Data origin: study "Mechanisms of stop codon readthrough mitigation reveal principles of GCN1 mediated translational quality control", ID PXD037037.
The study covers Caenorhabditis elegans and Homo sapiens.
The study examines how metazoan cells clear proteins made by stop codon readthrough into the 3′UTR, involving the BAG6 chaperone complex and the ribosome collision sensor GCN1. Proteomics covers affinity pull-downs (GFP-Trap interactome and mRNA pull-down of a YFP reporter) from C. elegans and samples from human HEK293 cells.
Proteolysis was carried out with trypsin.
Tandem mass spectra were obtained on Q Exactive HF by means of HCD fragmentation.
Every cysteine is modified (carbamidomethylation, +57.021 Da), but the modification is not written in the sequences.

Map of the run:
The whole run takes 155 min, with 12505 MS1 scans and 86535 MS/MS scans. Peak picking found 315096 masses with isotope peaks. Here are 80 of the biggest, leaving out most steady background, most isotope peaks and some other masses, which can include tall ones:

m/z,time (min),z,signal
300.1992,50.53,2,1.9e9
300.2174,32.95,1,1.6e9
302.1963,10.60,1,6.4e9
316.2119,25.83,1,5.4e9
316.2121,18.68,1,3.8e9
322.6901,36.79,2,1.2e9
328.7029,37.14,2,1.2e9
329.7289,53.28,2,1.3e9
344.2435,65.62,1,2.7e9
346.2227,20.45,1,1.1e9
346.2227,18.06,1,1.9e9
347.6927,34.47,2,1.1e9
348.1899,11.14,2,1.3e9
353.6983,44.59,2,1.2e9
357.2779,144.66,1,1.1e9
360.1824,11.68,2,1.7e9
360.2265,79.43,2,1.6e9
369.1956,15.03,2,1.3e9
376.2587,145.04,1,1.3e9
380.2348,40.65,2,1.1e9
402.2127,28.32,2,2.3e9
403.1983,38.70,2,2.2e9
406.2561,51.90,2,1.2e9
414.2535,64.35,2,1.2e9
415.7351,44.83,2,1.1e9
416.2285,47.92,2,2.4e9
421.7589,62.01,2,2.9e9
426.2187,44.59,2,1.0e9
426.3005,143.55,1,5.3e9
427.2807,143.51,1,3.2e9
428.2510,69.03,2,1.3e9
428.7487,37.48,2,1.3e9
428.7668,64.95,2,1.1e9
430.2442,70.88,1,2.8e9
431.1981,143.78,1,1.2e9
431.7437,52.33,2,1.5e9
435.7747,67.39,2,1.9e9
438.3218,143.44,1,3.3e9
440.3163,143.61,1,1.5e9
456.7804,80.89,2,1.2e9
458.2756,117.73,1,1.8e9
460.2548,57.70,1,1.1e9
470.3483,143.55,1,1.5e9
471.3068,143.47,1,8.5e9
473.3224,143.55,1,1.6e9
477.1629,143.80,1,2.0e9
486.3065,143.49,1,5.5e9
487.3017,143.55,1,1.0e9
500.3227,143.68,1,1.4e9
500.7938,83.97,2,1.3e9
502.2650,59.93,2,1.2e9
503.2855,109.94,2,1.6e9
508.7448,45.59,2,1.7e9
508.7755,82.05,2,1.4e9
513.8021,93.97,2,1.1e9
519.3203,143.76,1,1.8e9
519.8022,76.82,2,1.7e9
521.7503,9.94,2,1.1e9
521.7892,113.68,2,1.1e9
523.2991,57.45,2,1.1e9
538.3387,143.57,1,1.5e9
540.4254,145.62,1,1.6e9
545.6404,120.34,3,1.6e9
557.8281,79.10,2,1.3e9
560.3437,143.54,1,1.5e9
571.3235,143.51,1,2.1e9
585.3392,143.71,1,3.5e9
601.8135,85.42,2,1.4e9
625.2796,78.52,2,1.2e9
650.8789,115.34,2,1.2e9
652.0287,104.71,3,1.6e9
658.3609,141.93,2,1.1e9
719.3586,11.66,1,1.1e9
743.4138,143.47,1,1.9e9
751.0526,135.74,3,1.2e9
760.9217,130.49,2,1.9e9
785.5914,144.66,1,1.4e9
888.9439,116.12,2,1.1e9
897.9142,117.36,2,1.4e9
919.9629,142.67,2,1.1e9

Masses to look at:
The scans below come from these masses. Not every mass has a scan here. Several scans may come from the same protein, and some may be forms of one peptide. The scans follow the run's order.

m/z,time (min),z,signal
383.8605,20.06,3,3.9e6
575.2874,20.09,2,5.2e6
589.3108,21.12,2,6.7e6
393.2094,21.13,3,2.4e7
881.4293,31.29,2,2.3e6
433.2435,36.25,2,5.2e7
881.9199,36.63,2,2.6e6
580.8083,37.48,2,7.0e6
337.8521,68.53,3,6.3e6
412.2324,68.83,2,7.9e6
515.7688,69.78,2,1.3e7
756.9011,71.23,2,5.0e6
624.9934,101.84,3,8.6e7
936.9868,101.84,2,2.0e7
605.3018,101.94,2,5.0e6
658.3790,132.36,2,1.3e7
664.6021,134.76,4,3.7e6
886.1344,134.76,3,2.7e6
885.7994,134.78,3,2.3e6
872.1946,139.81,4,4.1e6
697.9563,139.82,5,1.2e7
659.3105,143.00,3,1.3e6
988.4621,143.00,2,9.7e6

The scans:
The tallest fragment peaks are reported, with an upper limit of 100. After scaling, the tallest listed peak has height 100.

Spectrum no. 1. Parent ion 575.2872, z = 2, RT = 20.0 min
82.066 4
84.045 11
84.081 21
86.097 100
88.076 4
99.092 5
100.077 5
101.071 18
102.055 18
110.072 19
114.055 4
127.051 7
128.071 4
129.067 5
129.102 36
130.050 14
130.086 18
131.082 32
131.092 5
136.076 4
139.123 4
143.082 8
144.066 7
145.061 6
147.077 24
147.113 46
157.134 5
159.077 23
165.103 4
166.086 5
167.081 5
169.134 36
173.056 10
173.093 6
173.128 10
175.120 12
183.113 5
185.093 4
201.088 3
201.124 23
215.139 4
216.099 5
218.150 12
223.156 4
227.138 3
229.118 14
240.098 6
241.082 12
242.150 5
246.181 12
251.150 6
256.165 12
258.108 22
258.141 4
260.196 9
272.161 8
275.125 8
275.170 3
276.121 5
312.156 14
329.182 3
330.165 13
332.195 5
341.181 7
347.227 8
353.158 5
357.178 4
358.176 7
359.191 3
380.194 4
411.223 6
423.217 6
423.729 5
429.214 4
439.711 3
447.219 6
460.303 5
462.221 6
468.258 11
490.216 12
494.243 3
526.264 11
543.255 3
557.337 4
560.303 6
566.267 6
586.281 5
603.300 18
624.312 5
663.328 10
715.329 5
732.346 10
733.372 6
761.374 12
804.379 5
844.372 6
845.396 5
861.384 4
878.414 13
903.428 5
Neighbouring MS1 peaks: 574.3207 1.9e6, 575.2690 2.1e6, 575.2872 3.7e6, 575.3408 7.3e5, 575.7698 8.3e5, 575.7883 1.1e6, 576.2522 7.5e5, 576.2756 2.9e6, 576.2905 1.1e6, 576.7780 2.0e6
Rank 1: SAISQHHIEQ [99%]
Source protein: Asparagine synthetase [glutamine-hydrolyzing] (asns-2, Q21463)
Fragment assignments:
imm(E-H2O)	84.05
imm(L/I)	86.10
imm(Q)	101.07
imm(E)	102.06
imm(H)	110.07
y1-H2O	129.07
y1-NH3	130.05
a2	131.08
y1	147.08
b2	159.08
y2-H2O	258.11
b3	272.16
y2	276.12
int(ISQ)	329.18
b4-H2O	341.18
int(SQH)	353.16
b4	359.19
int(HIE)	380.19
b8-NH3++	429.21
y7++	439.71
int(SQHH)	490.22
y4	526.26
b6	624.31
y5	663.33
a7	733.37
b7	761.37
y7-NH3	861.38
y7	878.41

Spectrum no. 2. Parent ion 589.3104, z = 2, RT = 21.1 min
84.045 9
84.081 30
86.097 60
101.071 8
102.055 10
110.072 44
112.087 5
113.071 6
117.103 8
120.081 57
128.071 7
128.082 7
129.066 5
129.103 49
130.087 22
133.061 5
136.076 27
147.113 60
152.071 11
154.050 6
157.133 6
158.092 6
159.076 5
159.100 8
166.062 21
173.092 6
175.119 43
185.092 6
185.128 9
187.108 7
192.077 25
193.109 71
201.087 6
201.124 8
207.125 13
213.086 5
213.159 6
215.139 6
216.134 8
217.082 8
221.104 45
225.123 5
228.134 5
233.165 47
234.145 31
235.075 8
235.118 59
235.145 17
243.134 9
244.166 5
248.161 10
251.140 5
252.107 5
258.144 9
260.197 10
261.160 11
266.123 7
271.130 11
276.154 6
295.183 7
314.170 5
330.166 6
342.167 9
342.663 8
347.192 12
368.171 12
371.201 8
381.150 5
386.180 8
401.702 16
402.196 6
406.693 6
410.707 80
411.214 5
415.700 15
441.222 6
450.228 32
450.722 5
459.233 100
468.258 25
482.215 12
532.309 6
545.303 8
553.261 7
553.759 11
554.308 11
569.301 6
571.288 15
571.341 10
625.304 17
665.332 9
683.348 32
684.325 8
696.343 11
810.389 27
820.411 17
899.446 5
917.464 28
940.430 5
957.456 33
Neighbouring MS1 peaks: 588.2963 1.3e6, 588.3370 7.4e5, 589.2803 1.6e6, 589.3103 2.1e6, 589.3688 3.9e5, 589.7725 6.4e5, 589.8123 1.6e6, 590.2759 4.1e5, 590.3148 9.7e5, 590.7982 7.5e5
Rank 1: LFPHNTPHSK [99%]
Source protein: Asparagine synthetase [glutamine-hydrolyzing] (asns-2, Q21463)
Fragment assignments:
imm(K-NH3)	84.08
imm(L/I)	86.10
imm(H)	110.07
imm(F)	120.08
y1-H2O	129.10
y1-NH3	130.09
y1	147.11
int(PH-CO)	207.13
y2-H2O	216.13
a2	233.17
y2	234.15
int(PH)	235.12
int(HN)	252.11
b2	261.16
y5-H2O++	276.15
y3	371.20
y7-H2O++	401.70
y7-NH3++	402.20
y7++	410.71
y8-H2O++	450.23
y8-NH3++	450.72
y8++	459.23
y4	468.26
y5	569.30
y6-H2O	665.33
y6	683.35
int(PHNTPH)	684.33
y7	820.41
y8-H2O	899.45
y8	917.46

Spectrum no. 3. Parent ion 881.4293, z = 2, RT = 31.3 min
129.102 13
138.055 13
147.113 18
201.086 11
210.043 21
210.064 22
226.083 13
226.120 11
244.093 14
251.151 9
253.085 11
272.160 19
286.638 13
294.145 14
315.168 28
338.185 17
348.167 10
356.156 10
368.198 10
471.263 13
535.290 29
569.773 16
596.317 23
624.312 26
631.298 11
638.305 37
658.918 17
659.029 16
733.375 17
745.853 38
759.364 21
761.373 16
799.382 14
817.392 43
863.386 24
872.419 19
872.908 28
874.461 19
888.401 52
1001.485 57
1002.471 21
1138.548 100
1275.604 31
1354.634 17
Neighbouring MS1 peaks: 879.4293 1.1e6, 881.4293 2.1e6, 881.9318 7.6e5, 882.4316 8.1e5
Compared with scan 1, this peptide measures about 612.28 Da heavier. The peaks in common include scan 1's b3, b6 and b7. Moved by the same mass, divided by the ion's charge: that scan's y1 to 759.36 (y6 here), y2 to 888.40 (y7 here), y4 to 1138.55 (y9 here), y5 to 1275.60 (y10 here), y7++ to 745.85 (y12++ here).
Rank 1: SAISQHHIEQCRPQA [99%]
Source protein: Asparagine synthetase [glutamine-hydrolyzing] (asns-2, Q21463)
Fragment assignments:
y2-NH3	201.09
int(PQ)	226.12
int(HI)	251.15
b3	272.16
y3	315.17
y4	471.26
y9++	569.77
a6	596.32
b6	624.31
y5	631.30
y10++	638.31
a7	733.38
y12++	745.85
y6	759.36
b7	761.37
prec-H2O++	872.42
prec-NH3++	872.91
b8	874.46
y7	888.40
y8	1001.49
y9	1138.55
y10	1275.60

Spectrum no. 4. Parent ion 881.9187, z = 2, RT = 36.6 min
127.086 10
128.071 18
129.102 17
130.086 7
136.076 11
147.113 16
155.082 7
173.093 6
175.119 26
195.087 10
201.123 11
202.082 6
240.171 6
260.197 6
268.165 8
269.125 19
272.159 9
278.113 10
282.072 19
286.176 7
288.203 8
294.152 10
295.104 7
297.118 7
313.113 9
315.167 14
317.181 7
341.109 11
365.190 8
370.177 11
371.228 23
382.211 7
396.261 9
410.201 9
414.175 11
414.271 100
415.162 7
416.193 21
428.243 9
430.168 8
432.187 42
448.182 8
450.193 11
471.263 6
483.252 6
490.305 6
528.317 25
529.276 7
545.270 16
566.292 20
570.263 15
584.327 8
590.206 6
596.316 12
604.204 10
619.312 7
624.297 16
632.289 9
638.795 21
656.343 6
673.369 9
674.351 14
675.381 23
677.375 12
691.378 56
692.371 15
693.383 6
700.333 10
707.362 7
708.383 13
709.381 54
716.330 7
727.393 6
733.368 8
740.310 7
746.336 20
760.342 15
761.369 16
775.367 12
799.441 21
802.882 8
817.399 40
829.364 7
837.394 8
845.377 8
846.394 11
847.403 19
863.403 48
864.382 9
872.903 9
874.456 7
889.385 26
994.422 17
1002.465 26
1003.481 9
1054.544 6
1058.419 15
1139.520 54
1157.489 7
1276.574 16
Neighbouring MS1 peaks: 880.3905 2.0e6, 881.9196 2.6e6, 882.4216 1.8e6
Compared with scan 3, this peptide measures about 0.98 Da heavier. Shared peaks include scan 3's b3, b7, b8, y3 and y4. Moved by the same mass, divided by the ion's charge: that scan's y6 to 760.34, y7 to 889.39, y8 to 1002.47, y9 to 1139.52, y9++ to 570.26.
Rank 1: SAISQHHIEQ(+0.98)CRPQA [80%]; alternatively SAISQHHIEQCRPQ(+0.98)A [10%]
Too few site-determining ions to place the modification firmly.
Source protein: Asparagine synthetase [glutamine-hydrolyzing] (asns-2, Q21463)
Fragment assignments under the best match:
b3	272.16
y3	315.17
y4	471.26
y9++	570.26
y10++	638.80
b12-NH3++	716.33
a7	733.37
y12++	746.34
y6	760.34
b7	761.37
y13++	802.88
b14++	837.39
prec-H2O++	872.90
b8	874.46
y7	889.39
y8	1002.47
b9	1003.48
y9	1139.52
y10	1276.57

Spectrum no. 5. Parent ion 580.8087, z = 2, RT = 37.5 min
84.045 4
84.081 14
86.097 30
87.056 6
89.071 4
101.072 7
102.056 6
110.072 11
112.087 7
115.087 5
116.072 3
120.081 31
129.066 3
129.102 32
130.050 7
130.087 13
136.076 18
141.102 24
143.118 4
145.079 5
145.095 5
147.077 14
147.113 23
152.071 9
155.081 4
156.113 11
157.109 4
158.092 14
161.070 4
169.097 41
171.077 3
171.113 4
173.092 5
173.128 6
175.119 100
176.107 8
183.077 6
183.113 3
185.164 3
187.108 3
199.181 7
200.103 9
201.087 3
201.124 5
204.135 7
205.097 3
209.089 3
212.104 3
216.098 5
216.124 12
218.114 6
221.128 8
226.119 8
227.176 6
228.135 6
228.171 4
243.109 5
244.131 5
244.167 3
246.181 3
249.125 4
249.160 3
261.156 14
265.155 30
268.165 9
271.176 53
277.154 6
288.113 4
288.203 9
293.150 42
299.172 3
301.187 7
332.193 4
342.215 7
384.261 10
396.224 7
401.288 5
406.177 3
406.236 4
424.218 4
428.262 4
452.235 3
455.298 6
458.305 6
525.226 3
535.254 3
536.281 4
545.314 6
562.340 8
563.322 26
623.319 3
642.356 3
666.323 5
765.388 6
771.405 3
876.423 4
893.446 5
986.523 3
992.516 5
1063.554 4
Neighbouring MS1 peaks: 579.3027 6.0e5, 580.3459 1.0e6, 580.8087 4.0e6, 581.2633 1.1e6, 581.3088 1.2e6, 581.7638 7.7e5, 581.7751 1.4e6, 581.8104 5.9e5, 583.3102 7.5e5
Rank 1: PAVQVNQYNK [99%]
Source protein: Piwi domain-containing protein (vsra-1, A0ACB0XJX6)
Fragment assignments:
imm(Q-NH3)	84.05
imm(K-NH3)	84.08
imm(N)	87.06
imm(Q)	101.07
y1-H2O	129.10
y1-NH3	130.09
imm(Y)	136.08
a2	141.10
y1	147.11
b2	169.10
y2-NH3	244.13
y2	261.16
b3	268.17
int(AVQ)	299.17
b4	396.22
y3	424.22
y4-NH3	535.25
y5	666.32
y6	765.39
y7-NH3	876.42
y7	893.45
y8	992.52
y9	1063.55

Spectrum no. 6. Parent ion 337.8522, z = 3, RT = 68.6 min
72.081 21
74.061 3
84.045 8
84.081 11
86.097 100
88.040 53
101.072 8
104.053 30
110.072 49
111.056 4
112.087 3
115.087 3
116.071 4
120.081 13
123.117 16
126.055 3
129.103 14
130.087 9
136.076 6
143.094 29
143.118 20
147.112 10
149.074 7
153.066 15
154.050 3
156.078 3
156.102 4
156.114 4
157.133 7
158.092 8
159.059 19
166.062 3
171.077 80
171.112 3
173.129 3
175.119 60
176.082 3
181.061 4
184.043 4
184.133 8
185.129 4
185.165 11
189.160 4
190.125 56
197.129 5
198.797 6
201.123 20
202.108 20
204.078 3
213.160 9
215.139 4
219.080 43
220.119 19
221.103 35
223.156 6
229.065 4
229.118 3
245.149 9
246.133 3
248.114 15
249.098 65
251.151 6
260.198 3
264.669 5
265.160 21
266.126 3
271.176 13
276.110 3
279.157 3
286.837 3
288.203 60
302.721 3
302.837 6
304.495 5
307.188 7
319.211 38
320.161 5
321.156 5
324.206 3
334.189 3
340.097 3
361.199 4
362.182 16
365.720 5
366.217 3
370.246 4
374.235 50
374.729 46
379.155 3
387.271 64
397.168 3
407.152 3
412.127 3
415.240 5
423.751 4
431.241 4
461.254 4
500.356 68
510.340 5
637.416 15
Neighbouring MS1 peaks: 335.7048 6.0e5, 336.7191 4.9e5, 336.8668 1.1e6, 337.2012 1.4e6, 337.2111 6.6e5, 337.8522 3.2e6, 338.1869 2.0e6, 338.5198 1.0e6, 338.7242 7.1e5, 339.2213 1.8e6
Rank 1: DMQHLVLR [99%]
Source protein: Endoprotease bli-4 (bli-4, P51559)
Fragment assignments:
imm(V)	72.08
imm(Q-NH3)	84.05
imm(L/I)	86.10
a1	88.04
imm(Q)	101.07
imm(M)	104.05
imm(H)	110.07
imm(R-NH3)	112.09
y1-NH3	158.09
y1	175.12
int(LV-CO)	185.17
int(LV)	213.16
a2	219.08
int(HL-CO)	223.16
b2-H2O	229.07
int(HL)	251.15
int(QH)	266.13
y2-NH3	271.18
y2	288.20
y5++	319.21
y3-NH3	370.25
y6-NH3++	374.73
y3	387.27
int(MQH)	397.17
y4	500.36
y5	637.42

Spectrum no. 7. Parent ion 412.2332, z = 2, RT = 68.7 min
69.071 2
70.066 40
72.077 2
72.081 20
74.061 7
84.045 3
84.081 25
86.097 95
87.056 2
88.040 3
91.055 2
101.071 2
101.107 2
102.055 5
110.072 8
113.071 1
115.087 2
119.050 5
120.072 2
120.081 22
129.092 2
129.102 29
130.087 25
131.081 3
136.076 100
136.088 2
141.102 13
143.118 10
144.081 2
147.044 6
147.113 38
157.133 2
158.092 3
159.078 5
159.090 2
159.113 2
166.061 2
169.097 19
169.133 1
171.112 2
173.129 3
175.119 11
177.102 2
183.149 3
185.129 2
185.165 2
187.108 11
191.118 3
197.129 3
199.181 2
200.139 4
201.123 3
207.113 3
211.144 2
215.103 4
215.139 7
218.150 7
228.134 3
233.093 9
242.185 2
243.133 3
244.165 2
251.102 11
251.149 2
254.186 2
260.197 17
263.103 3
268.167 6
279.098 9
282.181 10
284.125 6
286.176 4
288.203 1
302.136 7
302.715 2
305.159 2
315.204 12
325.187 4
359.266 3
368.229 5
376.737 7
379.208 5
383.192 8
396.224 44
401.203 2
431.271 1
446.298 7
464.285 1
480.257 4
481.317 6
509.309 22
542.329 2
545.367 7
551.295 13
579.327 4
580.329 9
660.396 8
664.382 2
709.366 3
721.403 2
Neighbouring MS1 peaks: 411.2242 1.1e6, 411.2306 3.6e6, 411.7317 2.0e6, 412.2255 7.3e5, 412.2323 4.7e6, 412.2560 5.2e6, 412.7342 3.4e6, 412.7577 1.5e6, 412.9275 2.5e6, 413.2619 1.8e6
Rank 1: YDVSVLK [99%]
Source protein: Piwi domain-containing protein (vsra-1, A0ACB0XJX6)
Fragment assignments:
imm(V)	72.08
imm(K-NH3)	84.08
imm(L/I)	86.10
imm(D)	88.04
imm(K)	101.11
y1-H2O	129.10
y1-NH3	130.09
imm(Y)	136.08
y1	147.11
int(VS-CO)	159.11
int(VS-H2O)	169.10
int(VS)	187.11
int(DV)	215.10
y4-NH3++	215.14
y2-H2O	242.19
a2	251.10
y2	260.20
int(VSV-H2O)	268.17
b2	279.10
int(DVS-H2O)	284.13
int(VSV)	286.18
int(DVS)	302.14
y3	359.27
int(DVSV)	401.20
y4	446.30
y5	545.37
y6	660.40

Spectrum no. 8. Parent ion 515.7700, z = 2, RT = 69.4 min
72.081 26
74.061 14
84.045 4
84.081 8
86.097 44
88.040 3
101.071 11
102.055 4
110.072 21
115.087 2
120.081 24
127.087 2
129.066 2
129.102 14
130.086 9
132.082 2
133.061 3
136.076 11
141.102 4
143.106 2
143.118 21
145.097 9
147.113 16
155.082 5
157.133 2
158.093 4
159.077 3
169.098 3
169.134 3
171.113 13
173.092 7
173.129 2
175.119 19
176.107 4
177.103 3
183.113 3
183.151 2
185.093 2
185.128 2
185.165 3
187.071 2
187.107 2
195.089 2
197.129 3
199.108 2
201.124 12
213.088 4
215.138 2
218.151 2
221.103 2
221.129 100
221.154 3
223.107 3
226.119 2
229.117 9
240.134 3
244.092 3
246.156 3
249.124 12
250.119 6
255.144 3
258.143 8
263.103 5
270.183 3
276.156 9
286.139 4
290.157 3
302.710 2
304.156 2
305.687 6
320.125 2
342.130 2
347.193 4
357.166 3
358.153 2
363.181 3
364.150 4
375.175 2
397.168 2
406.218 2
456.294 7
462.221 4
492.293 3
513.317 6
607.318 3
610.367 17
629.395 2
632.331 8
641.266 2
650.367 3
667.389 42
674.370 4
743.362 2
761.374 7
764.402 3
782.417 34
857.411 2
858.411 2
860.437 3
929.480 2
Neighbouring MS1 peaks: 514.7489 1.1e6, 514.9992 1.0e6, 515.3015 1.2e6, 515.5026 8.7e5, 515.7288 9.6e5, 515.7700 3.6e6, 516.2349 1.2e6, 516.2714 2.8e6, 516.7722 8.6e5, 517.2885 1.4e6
Rank 1: TFDGPGPLAR [99%]
Source protein: Endoprotease bli-4 (bli-4, P51559)
Fragment assignments:
a1	74.06
imm(L/I)	86.10
imm(D)	88.04
imm(F)	120.08
int(GP-CO)	127.09
int(GP)	155.08
int(LA-CO)	157.13
y1-NH3	158.09
y1	175.12
int(LA)	185.13
a2	221.13
y2	246.16
b2	249.12
int(FD)	263.10
y6++	305.69
int(FDG)	320.13
b3	364.15
y4	456.29
y5	513.32
y6	610.37
y7-NH3	650.37
y7	667.39
y8-H2O	764.40
y8	782.42
y9	929.48

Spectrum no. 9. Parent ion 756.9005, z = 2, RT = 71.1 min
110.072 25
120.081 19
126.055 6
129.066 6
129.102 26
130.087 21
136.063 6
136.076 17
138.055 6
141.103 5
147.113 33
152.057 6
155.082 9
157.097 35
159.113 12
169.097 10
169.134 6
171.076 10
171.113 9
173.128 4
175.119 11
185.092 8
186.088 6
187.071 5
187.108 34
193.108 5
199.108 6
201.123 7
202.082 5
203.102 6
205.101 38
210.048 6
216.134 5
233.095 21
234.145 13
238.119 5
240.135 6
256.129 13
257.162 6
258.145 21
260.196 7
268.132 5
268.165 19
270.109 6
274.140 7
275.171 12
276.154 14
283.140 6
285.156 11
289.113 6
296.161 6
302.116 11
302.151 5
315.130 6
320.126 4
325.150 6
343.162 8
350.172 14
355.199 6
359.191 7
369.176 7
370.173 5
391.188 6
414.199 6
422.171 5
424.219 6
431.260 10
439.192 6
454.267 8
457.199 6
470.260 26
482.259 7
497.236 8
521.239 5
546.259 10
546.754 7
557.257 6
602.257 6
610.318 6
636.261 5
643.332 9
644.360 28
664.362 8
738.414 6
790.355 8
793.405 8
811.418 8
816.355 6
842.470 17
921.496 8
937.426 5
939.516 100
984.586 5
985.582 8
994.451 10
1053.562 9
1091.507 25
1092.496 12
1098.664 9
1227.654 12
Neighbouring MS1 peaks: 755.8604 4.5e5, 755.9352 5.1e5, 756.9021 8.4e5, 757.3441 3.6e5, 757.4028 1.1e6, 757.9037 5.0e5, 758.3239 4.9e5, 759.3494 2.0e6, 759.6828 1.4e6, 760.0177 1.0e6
Rank 1: VSVSSNPPTPSAIEK [99%]
Source protein: Piwi domain-containing protein (vsra-1, A0ACB0XJX6)
Fragment assignments:
y1-H2O	129.10
y1-NH3	130.09
y1	147.11
a2	159.11
b2-H2O	169.10
b2	187.11
int(PSA-H2O)	238.12
int(PSA)	256.13
y2-H2O	258.15
b3-H2O	268.17
int(SVS)	274.14
y2	276.15
int(SSN)	289.11
int(PPT)	296.16
b4-H2O	355.20
y9++	470.26
b6-NH3	557.26
y6	644.36
y8	842.47
y9-H2O	921.50
y9	939.52
y10	1053.56

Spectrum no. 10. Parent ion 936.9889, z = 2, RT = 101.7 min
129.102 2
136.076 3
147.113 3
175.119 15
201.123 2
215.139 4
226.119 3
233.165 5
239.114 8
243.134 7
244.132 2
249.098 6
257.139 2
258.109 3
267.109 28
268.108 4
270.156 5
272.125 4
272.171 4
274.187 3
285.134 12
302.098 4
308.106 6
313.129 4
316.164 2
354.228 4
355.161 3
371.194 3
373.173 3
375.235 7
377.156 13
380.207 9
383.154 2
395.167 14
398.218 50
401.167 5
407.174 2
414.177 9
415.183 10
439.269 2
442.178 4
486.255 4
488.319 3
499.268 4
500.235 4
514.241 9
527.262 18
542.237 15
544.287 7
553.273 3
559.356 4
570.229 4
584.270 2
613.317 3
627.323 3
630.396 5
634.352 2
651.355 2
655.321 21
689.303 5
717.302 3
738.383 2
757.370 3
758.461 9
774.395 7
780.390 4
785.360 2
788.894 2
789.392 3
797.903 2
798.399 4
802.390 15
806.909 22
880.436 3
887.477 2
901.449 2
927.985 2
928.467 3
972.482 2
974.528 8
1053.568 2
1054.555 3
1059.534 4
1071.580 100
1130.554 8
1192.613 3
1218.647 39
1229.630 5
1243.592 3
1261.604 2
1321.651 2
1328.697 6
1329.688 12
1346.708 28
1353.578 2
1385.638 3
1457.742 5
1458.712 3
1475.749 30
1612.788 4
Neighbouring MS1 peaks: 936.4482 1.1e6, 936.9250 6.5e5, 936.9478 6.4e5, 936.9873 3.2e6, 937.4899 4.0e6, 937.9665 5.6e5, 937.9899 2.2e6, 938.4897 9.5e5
Rank 1: IFHEQFPSEQAALTVR [99%]
Source protein: Asparagine synthetase [glutamine-hydrolyzing] (asns-2, Q21463)
Fragment assignments:
y1	175.12
int(TV)	201.12
int(LT)	215.14
a2	233.17
int(HE-CO)	239.11
int(HE-H2O)	249.10
int(FH-CO)	257.14
int(EQ)	258.11
int(HE)	267.11
y2	274.19
int(FH)	285.13
y3	375.24
int(HEQ-H2O)	377.16
b3-H2O	380.21
int(HEQ)	395.17
b3	398.22
int(FHE)	414.18
y4	488.32
a4	499.27
b4	527.26
int(FHEQ)	542.24
y5	559.36
int(PSEQAA)	584.27
a5	627.32
y6	630.40
b5	655.32
y13++	738.38
a6	774.40
b6-NH3	785.36
y14-H2O++	797.90
y14-NH3++	798.40
b6	802.39
y14++	806.91
y15++	880.44
prec-H2O++	927.99
prec-NH3++	928.47
y9	974.53
y10-H2O	1053.57
y10-NH3	1054.56
y10	1071.58
y11	1218.65
y12-H2O	1328.70
y12-NH3	1329.69
y12	1346.71
b12	1385.64
y13-H2O	1457.74
y13-NH3	1458.71
y13	1475.75

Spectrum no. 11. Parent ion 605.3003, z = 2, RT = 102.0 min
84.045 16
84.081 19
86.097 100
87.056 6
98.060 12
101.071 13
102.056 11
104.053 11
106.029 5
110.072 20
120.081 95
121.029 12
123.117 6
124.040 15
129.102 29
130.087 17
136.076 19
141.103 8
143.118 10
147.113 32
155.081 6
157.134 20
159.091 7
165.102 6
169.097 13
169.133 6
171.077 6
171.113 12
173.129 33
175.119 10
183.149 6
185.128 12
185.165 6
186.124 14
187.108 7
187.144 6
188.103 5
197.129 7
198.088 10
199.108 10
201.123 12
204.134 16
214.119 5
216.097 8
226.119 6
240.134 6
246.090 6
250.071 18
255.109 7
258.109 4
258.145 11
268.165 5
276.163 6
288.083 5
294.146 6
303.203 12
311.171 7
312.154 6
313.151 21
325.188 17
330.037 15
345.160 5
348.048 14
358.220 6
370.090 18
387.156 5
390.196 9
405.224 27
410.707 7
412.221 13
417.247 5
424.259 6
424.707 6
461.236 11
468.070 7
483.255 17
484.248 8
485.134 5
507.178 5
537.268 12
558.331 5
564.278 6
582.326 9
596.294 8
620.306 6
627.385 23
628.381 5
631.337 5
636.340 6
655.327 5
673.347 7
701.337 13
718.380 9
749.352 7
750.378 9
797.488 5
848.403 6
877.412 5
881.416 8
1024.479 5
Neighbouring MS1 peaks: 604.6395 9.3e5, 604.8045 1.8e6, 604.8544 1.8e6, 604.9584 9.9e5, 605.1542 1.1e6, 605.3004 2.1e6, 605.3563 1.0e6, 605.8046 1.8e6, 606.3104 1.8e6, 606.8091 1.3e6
Rank 1: QSIMNVFNEK [95%]
Source protein: Piwi domain-containing protein (vsra-1, A0ACB0XJX6)
Fragment assignments:
imm(E-H2O)	84.05
imm(K-NH3)	84.08
imm(L/I)	86.10
imm(N)	87.06
a1	101.07
imm(E)	102.06
imm(M)	104.05
imm(F)	120.08
y1-H2O	129.10
y1-NH3	130.09
y1	147.11
a2	188.10
b2-H2O	198.09
b2	216.10
y2-H2O	258.15
b3-H2O	311.17
b3-NH3	312.15
int(MNV)	345.16
y3	390.20
y4	537.27
prec-H2O++	596.29
y5	636.34
b6-H2O	655.33
b6	673.35
y6	750.38
y7	881.42

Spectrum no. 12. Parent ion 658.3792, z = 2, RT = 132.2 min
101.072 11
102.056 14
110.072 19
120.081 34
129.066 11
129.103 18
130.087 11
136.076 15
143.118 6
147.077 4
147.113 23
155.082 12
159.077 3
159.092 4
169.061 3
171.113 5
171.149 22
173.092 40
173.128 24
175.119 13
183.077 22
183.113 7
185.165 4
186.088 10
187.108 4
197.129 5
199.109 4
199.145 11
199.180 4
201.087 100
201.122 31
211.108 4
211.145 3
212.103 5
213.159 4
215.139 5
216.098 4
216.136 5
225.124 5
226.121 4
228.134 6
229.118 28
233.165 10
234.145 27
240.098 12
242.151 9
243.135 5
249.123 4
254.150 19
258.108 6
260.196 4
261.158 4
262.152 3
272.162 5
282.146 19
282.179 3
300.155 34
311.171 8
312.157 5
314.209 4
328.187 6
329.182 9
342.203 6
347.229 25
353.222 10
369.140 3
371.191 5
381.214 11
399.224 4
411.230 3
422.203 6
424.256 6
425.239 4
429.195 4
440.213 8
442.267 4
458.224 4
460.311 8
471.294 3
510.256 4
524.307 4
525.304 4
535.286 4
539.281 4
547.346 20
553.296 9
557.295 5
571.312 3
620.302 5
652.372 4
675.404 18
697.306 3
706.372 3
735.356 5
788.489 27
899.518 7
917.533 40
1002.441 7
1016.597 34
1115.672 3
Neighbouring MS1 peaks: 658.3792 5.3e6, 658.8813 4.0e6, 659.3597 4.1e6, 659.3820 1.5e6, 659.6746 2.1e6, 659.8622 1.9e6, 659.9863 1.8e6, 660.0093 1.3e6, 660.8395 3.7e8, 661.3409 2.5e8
Rank 1: EAVVELQSILSK [99%]
Source protein: Piwi domain-containing protein (vsra-1, A0ACB0XJX6)
Fragment assignments:
imm(Q)	101.07
a1	102.06
y1-H2O	129.10
y1-NH3	130.09
int(AV-CO)	143.12
y1	147.11
int(AV)	171.11
int(VV-CO)	171.15
a2	173.09
int(SI-CO)	173.13
b2-H2O	183.08
int(SI-H2O)	183.11
int(VV)	199.15
b2	201.09
int(SI)	201.12
int(VE-H2O)	211.11
int(EL-CO)	215.14
int(QS)	216.10
y2-H2O	216.14
int(EL-H2O)	225.12
int(VE)	229.12
y2	234.15
int(LQ)	242.15
int(EL)	243.14
a3	272.16
b3-H2O	282.15
b3	300.16
int(LQS-H2O)	311.17
int(SIL)	314.21
int(VVE)	328.19
int(LQS)	329.18
int(VEL)	342.20
y3	347.23
int(ELQ)	371.19
b4-H2O	381.21
b4	399.22
int(LQSI)	442.27
int(ELQS)	458.22
y4	460.31
b5-H2O	510.26
y5	547.35
y6	675.40
y7	788.49
y8-H2O	899.52
y8	917.53
y9	1016.60
y10	1115.67

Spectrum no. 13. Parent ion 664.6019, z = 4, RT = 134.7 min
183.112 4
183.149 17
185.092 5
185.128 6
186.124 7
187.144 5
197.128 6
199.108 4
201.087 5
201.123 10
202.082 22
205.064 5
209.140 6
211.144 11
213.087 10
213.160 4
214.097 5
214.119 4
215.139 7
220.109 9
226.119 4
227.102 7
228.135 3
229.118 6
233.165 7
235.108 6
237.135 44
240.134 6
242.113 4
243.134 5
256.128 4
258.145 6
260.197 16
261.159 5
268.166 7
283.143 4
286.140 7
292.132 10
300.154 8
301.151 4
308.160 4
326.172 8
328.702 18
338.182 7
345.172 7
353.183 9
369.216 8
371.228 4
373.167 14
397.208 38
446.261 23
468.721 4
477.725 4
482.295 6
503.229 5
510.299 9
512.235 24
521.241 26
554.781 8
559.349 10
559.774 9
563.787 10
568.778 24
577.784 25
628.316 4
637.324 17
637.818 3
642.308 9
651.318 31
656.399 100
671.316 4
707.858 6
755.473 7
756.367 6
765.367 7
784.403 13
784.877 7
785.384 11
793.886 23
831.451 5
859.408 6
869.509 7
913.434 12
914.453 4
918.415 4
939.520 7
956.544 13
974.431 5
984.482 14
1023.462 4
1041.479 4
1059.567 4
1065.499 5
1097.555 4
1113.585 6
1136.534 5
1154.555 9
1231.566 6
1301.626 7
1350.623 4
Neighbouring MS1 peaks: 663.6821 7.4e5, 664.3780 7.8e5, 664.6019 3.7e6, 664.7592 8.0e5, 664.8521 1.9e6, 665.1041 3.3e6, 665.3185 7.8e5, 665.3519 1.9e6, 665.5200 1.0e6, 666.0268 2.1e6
Rank 1: VHTTYSHQSIFIDGISNVPIGEIK [99%]
Source protein: Piwi domain-containing protein (vsra-1, A0ACB0XJX6)
Fragment assignments:
int(SI-H2O)	183.11
int(PI-CO)	183.15
int(NV-CO)	186.12
int(VP)	197.13
int(SI)	201.12
int(SN)	202.08
a2	209.14
int(PI)	211.14
int(NV)	214.12
int(EI-CO)	215.14
int(ID)	229.12
int(IF-CO)	233.17
b2	237.14
int(GIS-H2O)	240.13
int(EI)	243.13
int(GIS)	258.15
y2	260.20
int(IF)	261.16
int(PIG)	268.17
int(SNV-H2O)	283.14
int(IDG)	286.14
int(IGE)	300.15
int(SNV)	301.15
y6++	328.70
b3	338.18
y3-H2O	371.23
int(PIGE)	397.21
y4	446.26
b8-H2O++	468.72
b8++	477.73
int(HTTY)	503.23
b9-H2O++	512.24
b9++	521.24
y5	559.35
b10-H2O++	568.78
b10++	577.78
b11-H2O++	642.31
b11++	651.32
y6	656.40
b6-H2O	671.32
b12++	707.86
y7	755.47
b13-H2O++	756.37
b13++	765.37
b14-H2O++	784.88
b14-H2O++ iso1	785.38
b14++	793.89
y8	869.51
y9-NH3	939.52
y9	956.54
b9-H2O	1023.46
b9	1041.48
b10	1154.56
b11	1301.63

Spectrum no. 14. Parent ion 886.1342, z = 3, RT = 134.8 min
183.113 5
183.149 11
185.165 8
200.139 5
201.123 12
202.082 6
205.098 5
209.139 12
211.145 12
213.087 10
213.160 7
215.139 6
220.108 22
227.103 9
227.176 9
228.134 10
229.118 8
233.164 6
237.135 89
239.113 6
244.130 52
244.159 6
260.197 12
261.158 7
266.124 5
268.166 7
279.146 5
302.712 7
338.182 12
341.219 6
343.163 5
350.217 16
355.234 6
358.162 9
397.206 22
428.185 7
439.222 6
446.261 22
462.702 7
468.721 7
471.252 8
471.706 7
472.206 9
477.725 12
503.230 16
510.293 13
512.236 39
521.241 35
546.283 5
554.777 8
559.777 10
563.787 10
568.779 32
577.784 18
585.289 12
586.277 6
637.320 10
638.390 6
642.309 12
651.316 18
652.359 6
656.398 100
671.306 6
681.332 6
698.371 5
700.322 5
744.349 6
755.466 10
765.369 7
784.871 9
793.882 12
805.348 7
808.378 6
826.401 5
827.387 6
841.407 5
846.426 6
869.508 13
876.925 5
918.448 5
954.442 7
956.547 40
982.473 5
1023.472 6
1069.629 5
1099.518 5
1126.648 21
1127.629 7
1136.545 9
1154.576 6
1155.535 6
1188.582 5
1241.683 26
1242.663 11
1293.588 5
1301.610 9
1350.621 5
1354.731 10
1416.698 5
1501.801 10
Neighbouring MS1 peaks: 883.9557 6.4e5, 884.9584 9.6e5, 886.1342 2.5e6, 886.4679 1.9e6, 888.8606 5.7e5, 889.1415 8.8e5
Rank 1: VHTTYSHQSIFIDGISNVPIGEIK selected as M+1 [99%]
Source protein: Piwi domain-containing protein (vsra-1, A0ACB0XJX6)
Fragment assignments:
int(SI-H2O)	183.11
int(PI-CO)	183.15
int(SI)	201.12
int(SN)	202.08
a2	209.14
int(PI)	211.15
int(ID)	229.12
int(IF-CO)	233.16
b2	237.14
int(HT)	239.11
y2	260.20
int(IF)	261.16
int(HQ)	266.12
int(PIG)	268.17
b3	338.18
int(PIGE)	397.21
y4	446.26
b8-H2O++	468.72
b8++	477.73
int(PIGEI)	510.29
b9-H2O++	512.24
b9++	521.24
b10-H2O++	568.78
b10++	577.78
y6-H2O	638.39
b11-H2O++	642.31
b11++	651.32
y6	656.40
b6-H2O	671.31
y7	755.47
b13++	765.37
b14-H2O++	784.87
b14++	793.88
b7-H2O	808.38
y8	869.51
b8	954.44
y9	956.55
b9-H2O	1023.47
y10	1069.63
y11	1126.65
b10-H2O	1136.55
y12	1241.68
b11	1301.61

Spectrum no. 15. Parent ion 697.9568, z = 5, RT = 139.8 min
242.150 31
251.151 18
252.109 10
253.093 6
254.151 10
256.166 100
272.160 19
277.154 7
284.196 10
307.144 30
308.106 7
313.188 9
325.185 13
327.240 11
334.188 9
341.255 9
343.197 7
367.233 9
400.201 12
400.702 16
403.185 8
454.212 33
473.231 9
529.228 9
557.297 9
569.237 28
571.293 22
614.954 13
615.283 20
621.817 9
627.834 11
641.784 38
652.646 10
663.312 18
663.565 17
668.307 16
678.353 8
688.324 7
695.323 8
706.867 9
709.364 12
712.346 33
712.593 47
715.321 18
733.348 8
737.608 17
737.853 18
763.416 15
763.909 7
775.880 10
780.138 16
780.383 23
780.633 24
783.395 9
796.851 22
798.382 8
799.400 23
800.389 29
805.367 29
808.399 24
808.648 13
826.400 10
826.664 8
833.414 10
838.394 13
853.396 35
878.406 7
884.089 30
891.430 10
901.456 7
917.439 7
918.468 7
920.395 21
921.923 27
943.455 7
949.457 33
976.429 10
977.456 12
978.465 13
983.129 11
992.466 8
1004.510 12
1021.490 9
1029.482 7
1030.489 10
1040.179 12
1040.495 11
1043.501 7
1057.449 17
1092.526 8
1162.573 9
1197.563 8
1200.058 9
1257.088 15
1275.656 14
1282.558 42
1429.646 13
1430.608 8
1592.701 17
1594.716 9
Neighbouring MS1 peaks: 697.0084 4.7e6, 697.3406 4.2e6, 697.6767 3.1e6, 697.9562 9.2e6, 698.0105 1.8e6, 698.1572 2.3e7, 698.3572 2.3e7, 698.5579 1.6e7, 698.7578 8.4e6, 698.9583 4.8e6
Rank 1: ALALGLTPVHNSQVELHLYFPQHDHVDFCK [99%]
Source protein: NADP-dependent oxidoreductase domain-containing protein (C07D8.6, P91020)
Fragment assignments:
int(ALG)	242.15
int(LH)	251.15
int(HN)	252.11
int(HD)	253.09
int(GLT-H2O)	254.15
b3	256.17
int(GLT)	272.16
int(LY)	277.15
int(LGL)	284.20
y2	307.14
int(FC)	308.11
int(PVH)	334.19
y6++	403.19
y3	454.21
y8++	529.23
y4	569.24
y14+++	614.95
y10++	641.78
y15+++	652.65
y5	668.31
y11++	715.32
y12++	796.85
y19+++	800.39
y6	805.37
y20+++	838.39
y13++	853.40
y21+++	884.09
y7	920.40
y14++	921.92
y23+++	949.46
y15++	978.47
y24+++	983.13
y8	1057.45
y17++	1092.53
y19++	1200.06
y20++	1257.09
y10	1282.56
y11	1429.65
y12	1592.70

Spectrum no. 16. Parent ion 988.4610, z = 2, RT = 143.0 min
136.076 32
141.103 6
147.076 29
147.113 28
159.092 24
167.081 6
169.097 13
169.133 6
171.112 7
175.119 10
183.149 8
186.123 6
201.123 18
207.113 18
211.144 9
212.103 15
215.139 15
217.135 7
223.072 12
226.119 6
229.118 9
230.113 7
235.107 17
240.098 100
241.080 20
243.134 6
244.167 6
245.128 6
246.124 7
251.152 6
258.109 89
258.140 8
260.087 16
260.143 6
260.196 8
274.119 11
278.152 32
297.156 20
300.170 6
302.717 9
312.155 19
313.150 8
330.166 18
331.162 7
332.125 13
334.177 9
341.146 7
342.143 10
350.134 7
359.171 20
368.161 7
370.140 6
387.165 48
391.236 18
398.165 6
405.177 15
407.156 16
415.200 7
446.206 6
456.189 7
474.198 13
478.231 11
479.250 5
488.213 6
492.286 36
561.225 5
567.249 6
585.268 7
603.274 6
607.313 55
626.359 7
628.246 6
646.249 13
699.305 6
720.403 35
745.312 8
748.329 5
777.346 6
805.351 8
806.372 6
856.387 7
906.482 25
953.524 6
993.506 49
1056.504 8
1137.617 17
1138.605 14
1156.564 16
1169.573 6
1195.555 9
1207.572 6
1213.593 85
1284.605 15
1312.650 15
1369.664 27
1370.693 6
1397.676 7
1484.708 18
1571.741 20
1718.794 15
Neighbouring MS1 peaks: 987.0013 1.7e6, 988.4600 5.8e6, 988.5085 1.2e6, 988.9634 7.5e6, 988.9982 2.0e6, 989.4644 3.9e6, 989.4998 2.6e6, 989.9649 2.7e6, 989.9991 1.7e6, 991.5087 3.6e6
Rank 1: EQFSDGVGYSWIDTLMK [99%]
Source protein: Asparagine synthetase [glutamine-hydrolyzing] (asns-2, Q21463)
Fragment assignments:
imm(Y)	136.08
y1	147.11
imm(W)	159.09
int(ID-CO)	201.12
int(FS-CO)	207.11
int(TL)	215.14
int(ID)	229.12
a2	230.11
int(FS)	235.11
b2-H2O	240.10
b2-NH3	241.08
int(SW-CO)	246.12
b2	258.11
int(SDG)	260.09
y2-H2O	260.14
int(SW)	274.12
y2	278.15
int(WI)	300.17
int(IDT-H2O)	312.16
int(IDT)	330.17
int(FSD-H2O)	332.13
int(FSD)	350.13
b3-H2O	387.17
y3	391.24
b3	405.18
int(FSDG)	407.16
int(WID)	415.20
b4-H2O	474.20
y4	492.29
y5	607.31
b6-H2O	646.25
y6	720.40
b7-H2O	745.31
y7	906.48
y8	993.51
y9	1156.56
y10	1213.59
y11	1312.65
y13	1484.71
y14	1571.74
y15	1718.79

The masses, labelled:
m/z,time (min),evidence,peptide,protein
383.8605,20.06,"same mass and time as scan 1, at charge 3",SAISQHHIEQ,asns-2
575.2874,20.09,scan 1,SAISQHHIEQ,asns-2
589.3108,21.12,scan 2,LFPHNTPHSK,asns-2
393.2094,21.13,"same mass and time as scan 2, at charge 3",LFPHNTPHSK,asns-2
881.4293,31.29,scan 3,SAISQHHIEQCRPQA,asns-2
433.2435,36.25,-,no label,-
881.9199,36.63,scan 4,SAISQHHIEQ(+0.98)CRPQA (site uncertain),asns-2
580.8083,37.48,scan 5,PAVQVNQYNK,vsra-1
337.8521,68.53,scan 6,DMQHLVLR,bli-4
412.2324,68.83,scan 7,YDVSVLK,vsra-1
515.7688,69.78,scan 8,TFDGPGPLAR,bli-4
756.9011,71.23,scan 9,VSVSSNPPTPSAIEK,vsra-1
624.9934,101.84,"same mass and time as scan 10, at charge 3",IFHEQFPSEQAALTVR,asns-2
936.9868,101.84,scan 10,IFHEQFPSEQAALTVR,asns-2
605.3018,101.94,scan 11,QSIMNVFNEK,vsra-1
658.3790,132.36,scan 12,EAVVELQSILSK,vsra-1
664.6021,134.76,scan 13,VHTTYSHQSIFIDGISNVPIGEIK,vsra-1
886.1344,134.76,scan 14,VHTTYSHQSIFIDGISNVPIGEIK selected as M+1,vsra-1
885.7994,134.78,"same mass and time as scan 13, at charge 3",VHTTYSHQSIFIDGISNVPIGEIK,vsra-1
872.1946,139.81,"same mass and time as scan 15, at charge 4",ALALGLTPVHNSQVELHLYFPQHDHVDFCK,C07D8.6
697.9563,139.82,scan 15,ALALGLTPVHNSQVELHLYFPQHDHVDFCK,C07D8.6
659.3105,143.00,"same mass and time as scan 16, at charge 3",EQFSDGVGYSWIDTLMK,asns-2
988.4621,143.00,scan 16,EQFSDGVGYSWIDTLMK,asns-2

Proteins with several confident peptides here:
- Scans 1, 2, 3, 4, 10 and 16: 5 peptides of Asparagine synthetase [glutamine-hydrolyzing] (asns-2, Q21463). These scans cover residues 452-468, 485-494, 502-517 and 553-567 of its 567 residues.
- Scans 5, 7, 9, 11, 12, 13 and 14: 6 peptides of Piwi domain-containing protein (vsra-1, A0ACB0XJX6). These scans cover residues 44-58, 106-112, 338-361, 388-397, 537-548 and 773-782 of its 946 residues.
- Scans 6 and 8: 2 peptides of Endoprotease bli-4 (bli-4, P51559). These scans cover residues 309-318 and 439-446 of its 942 residues.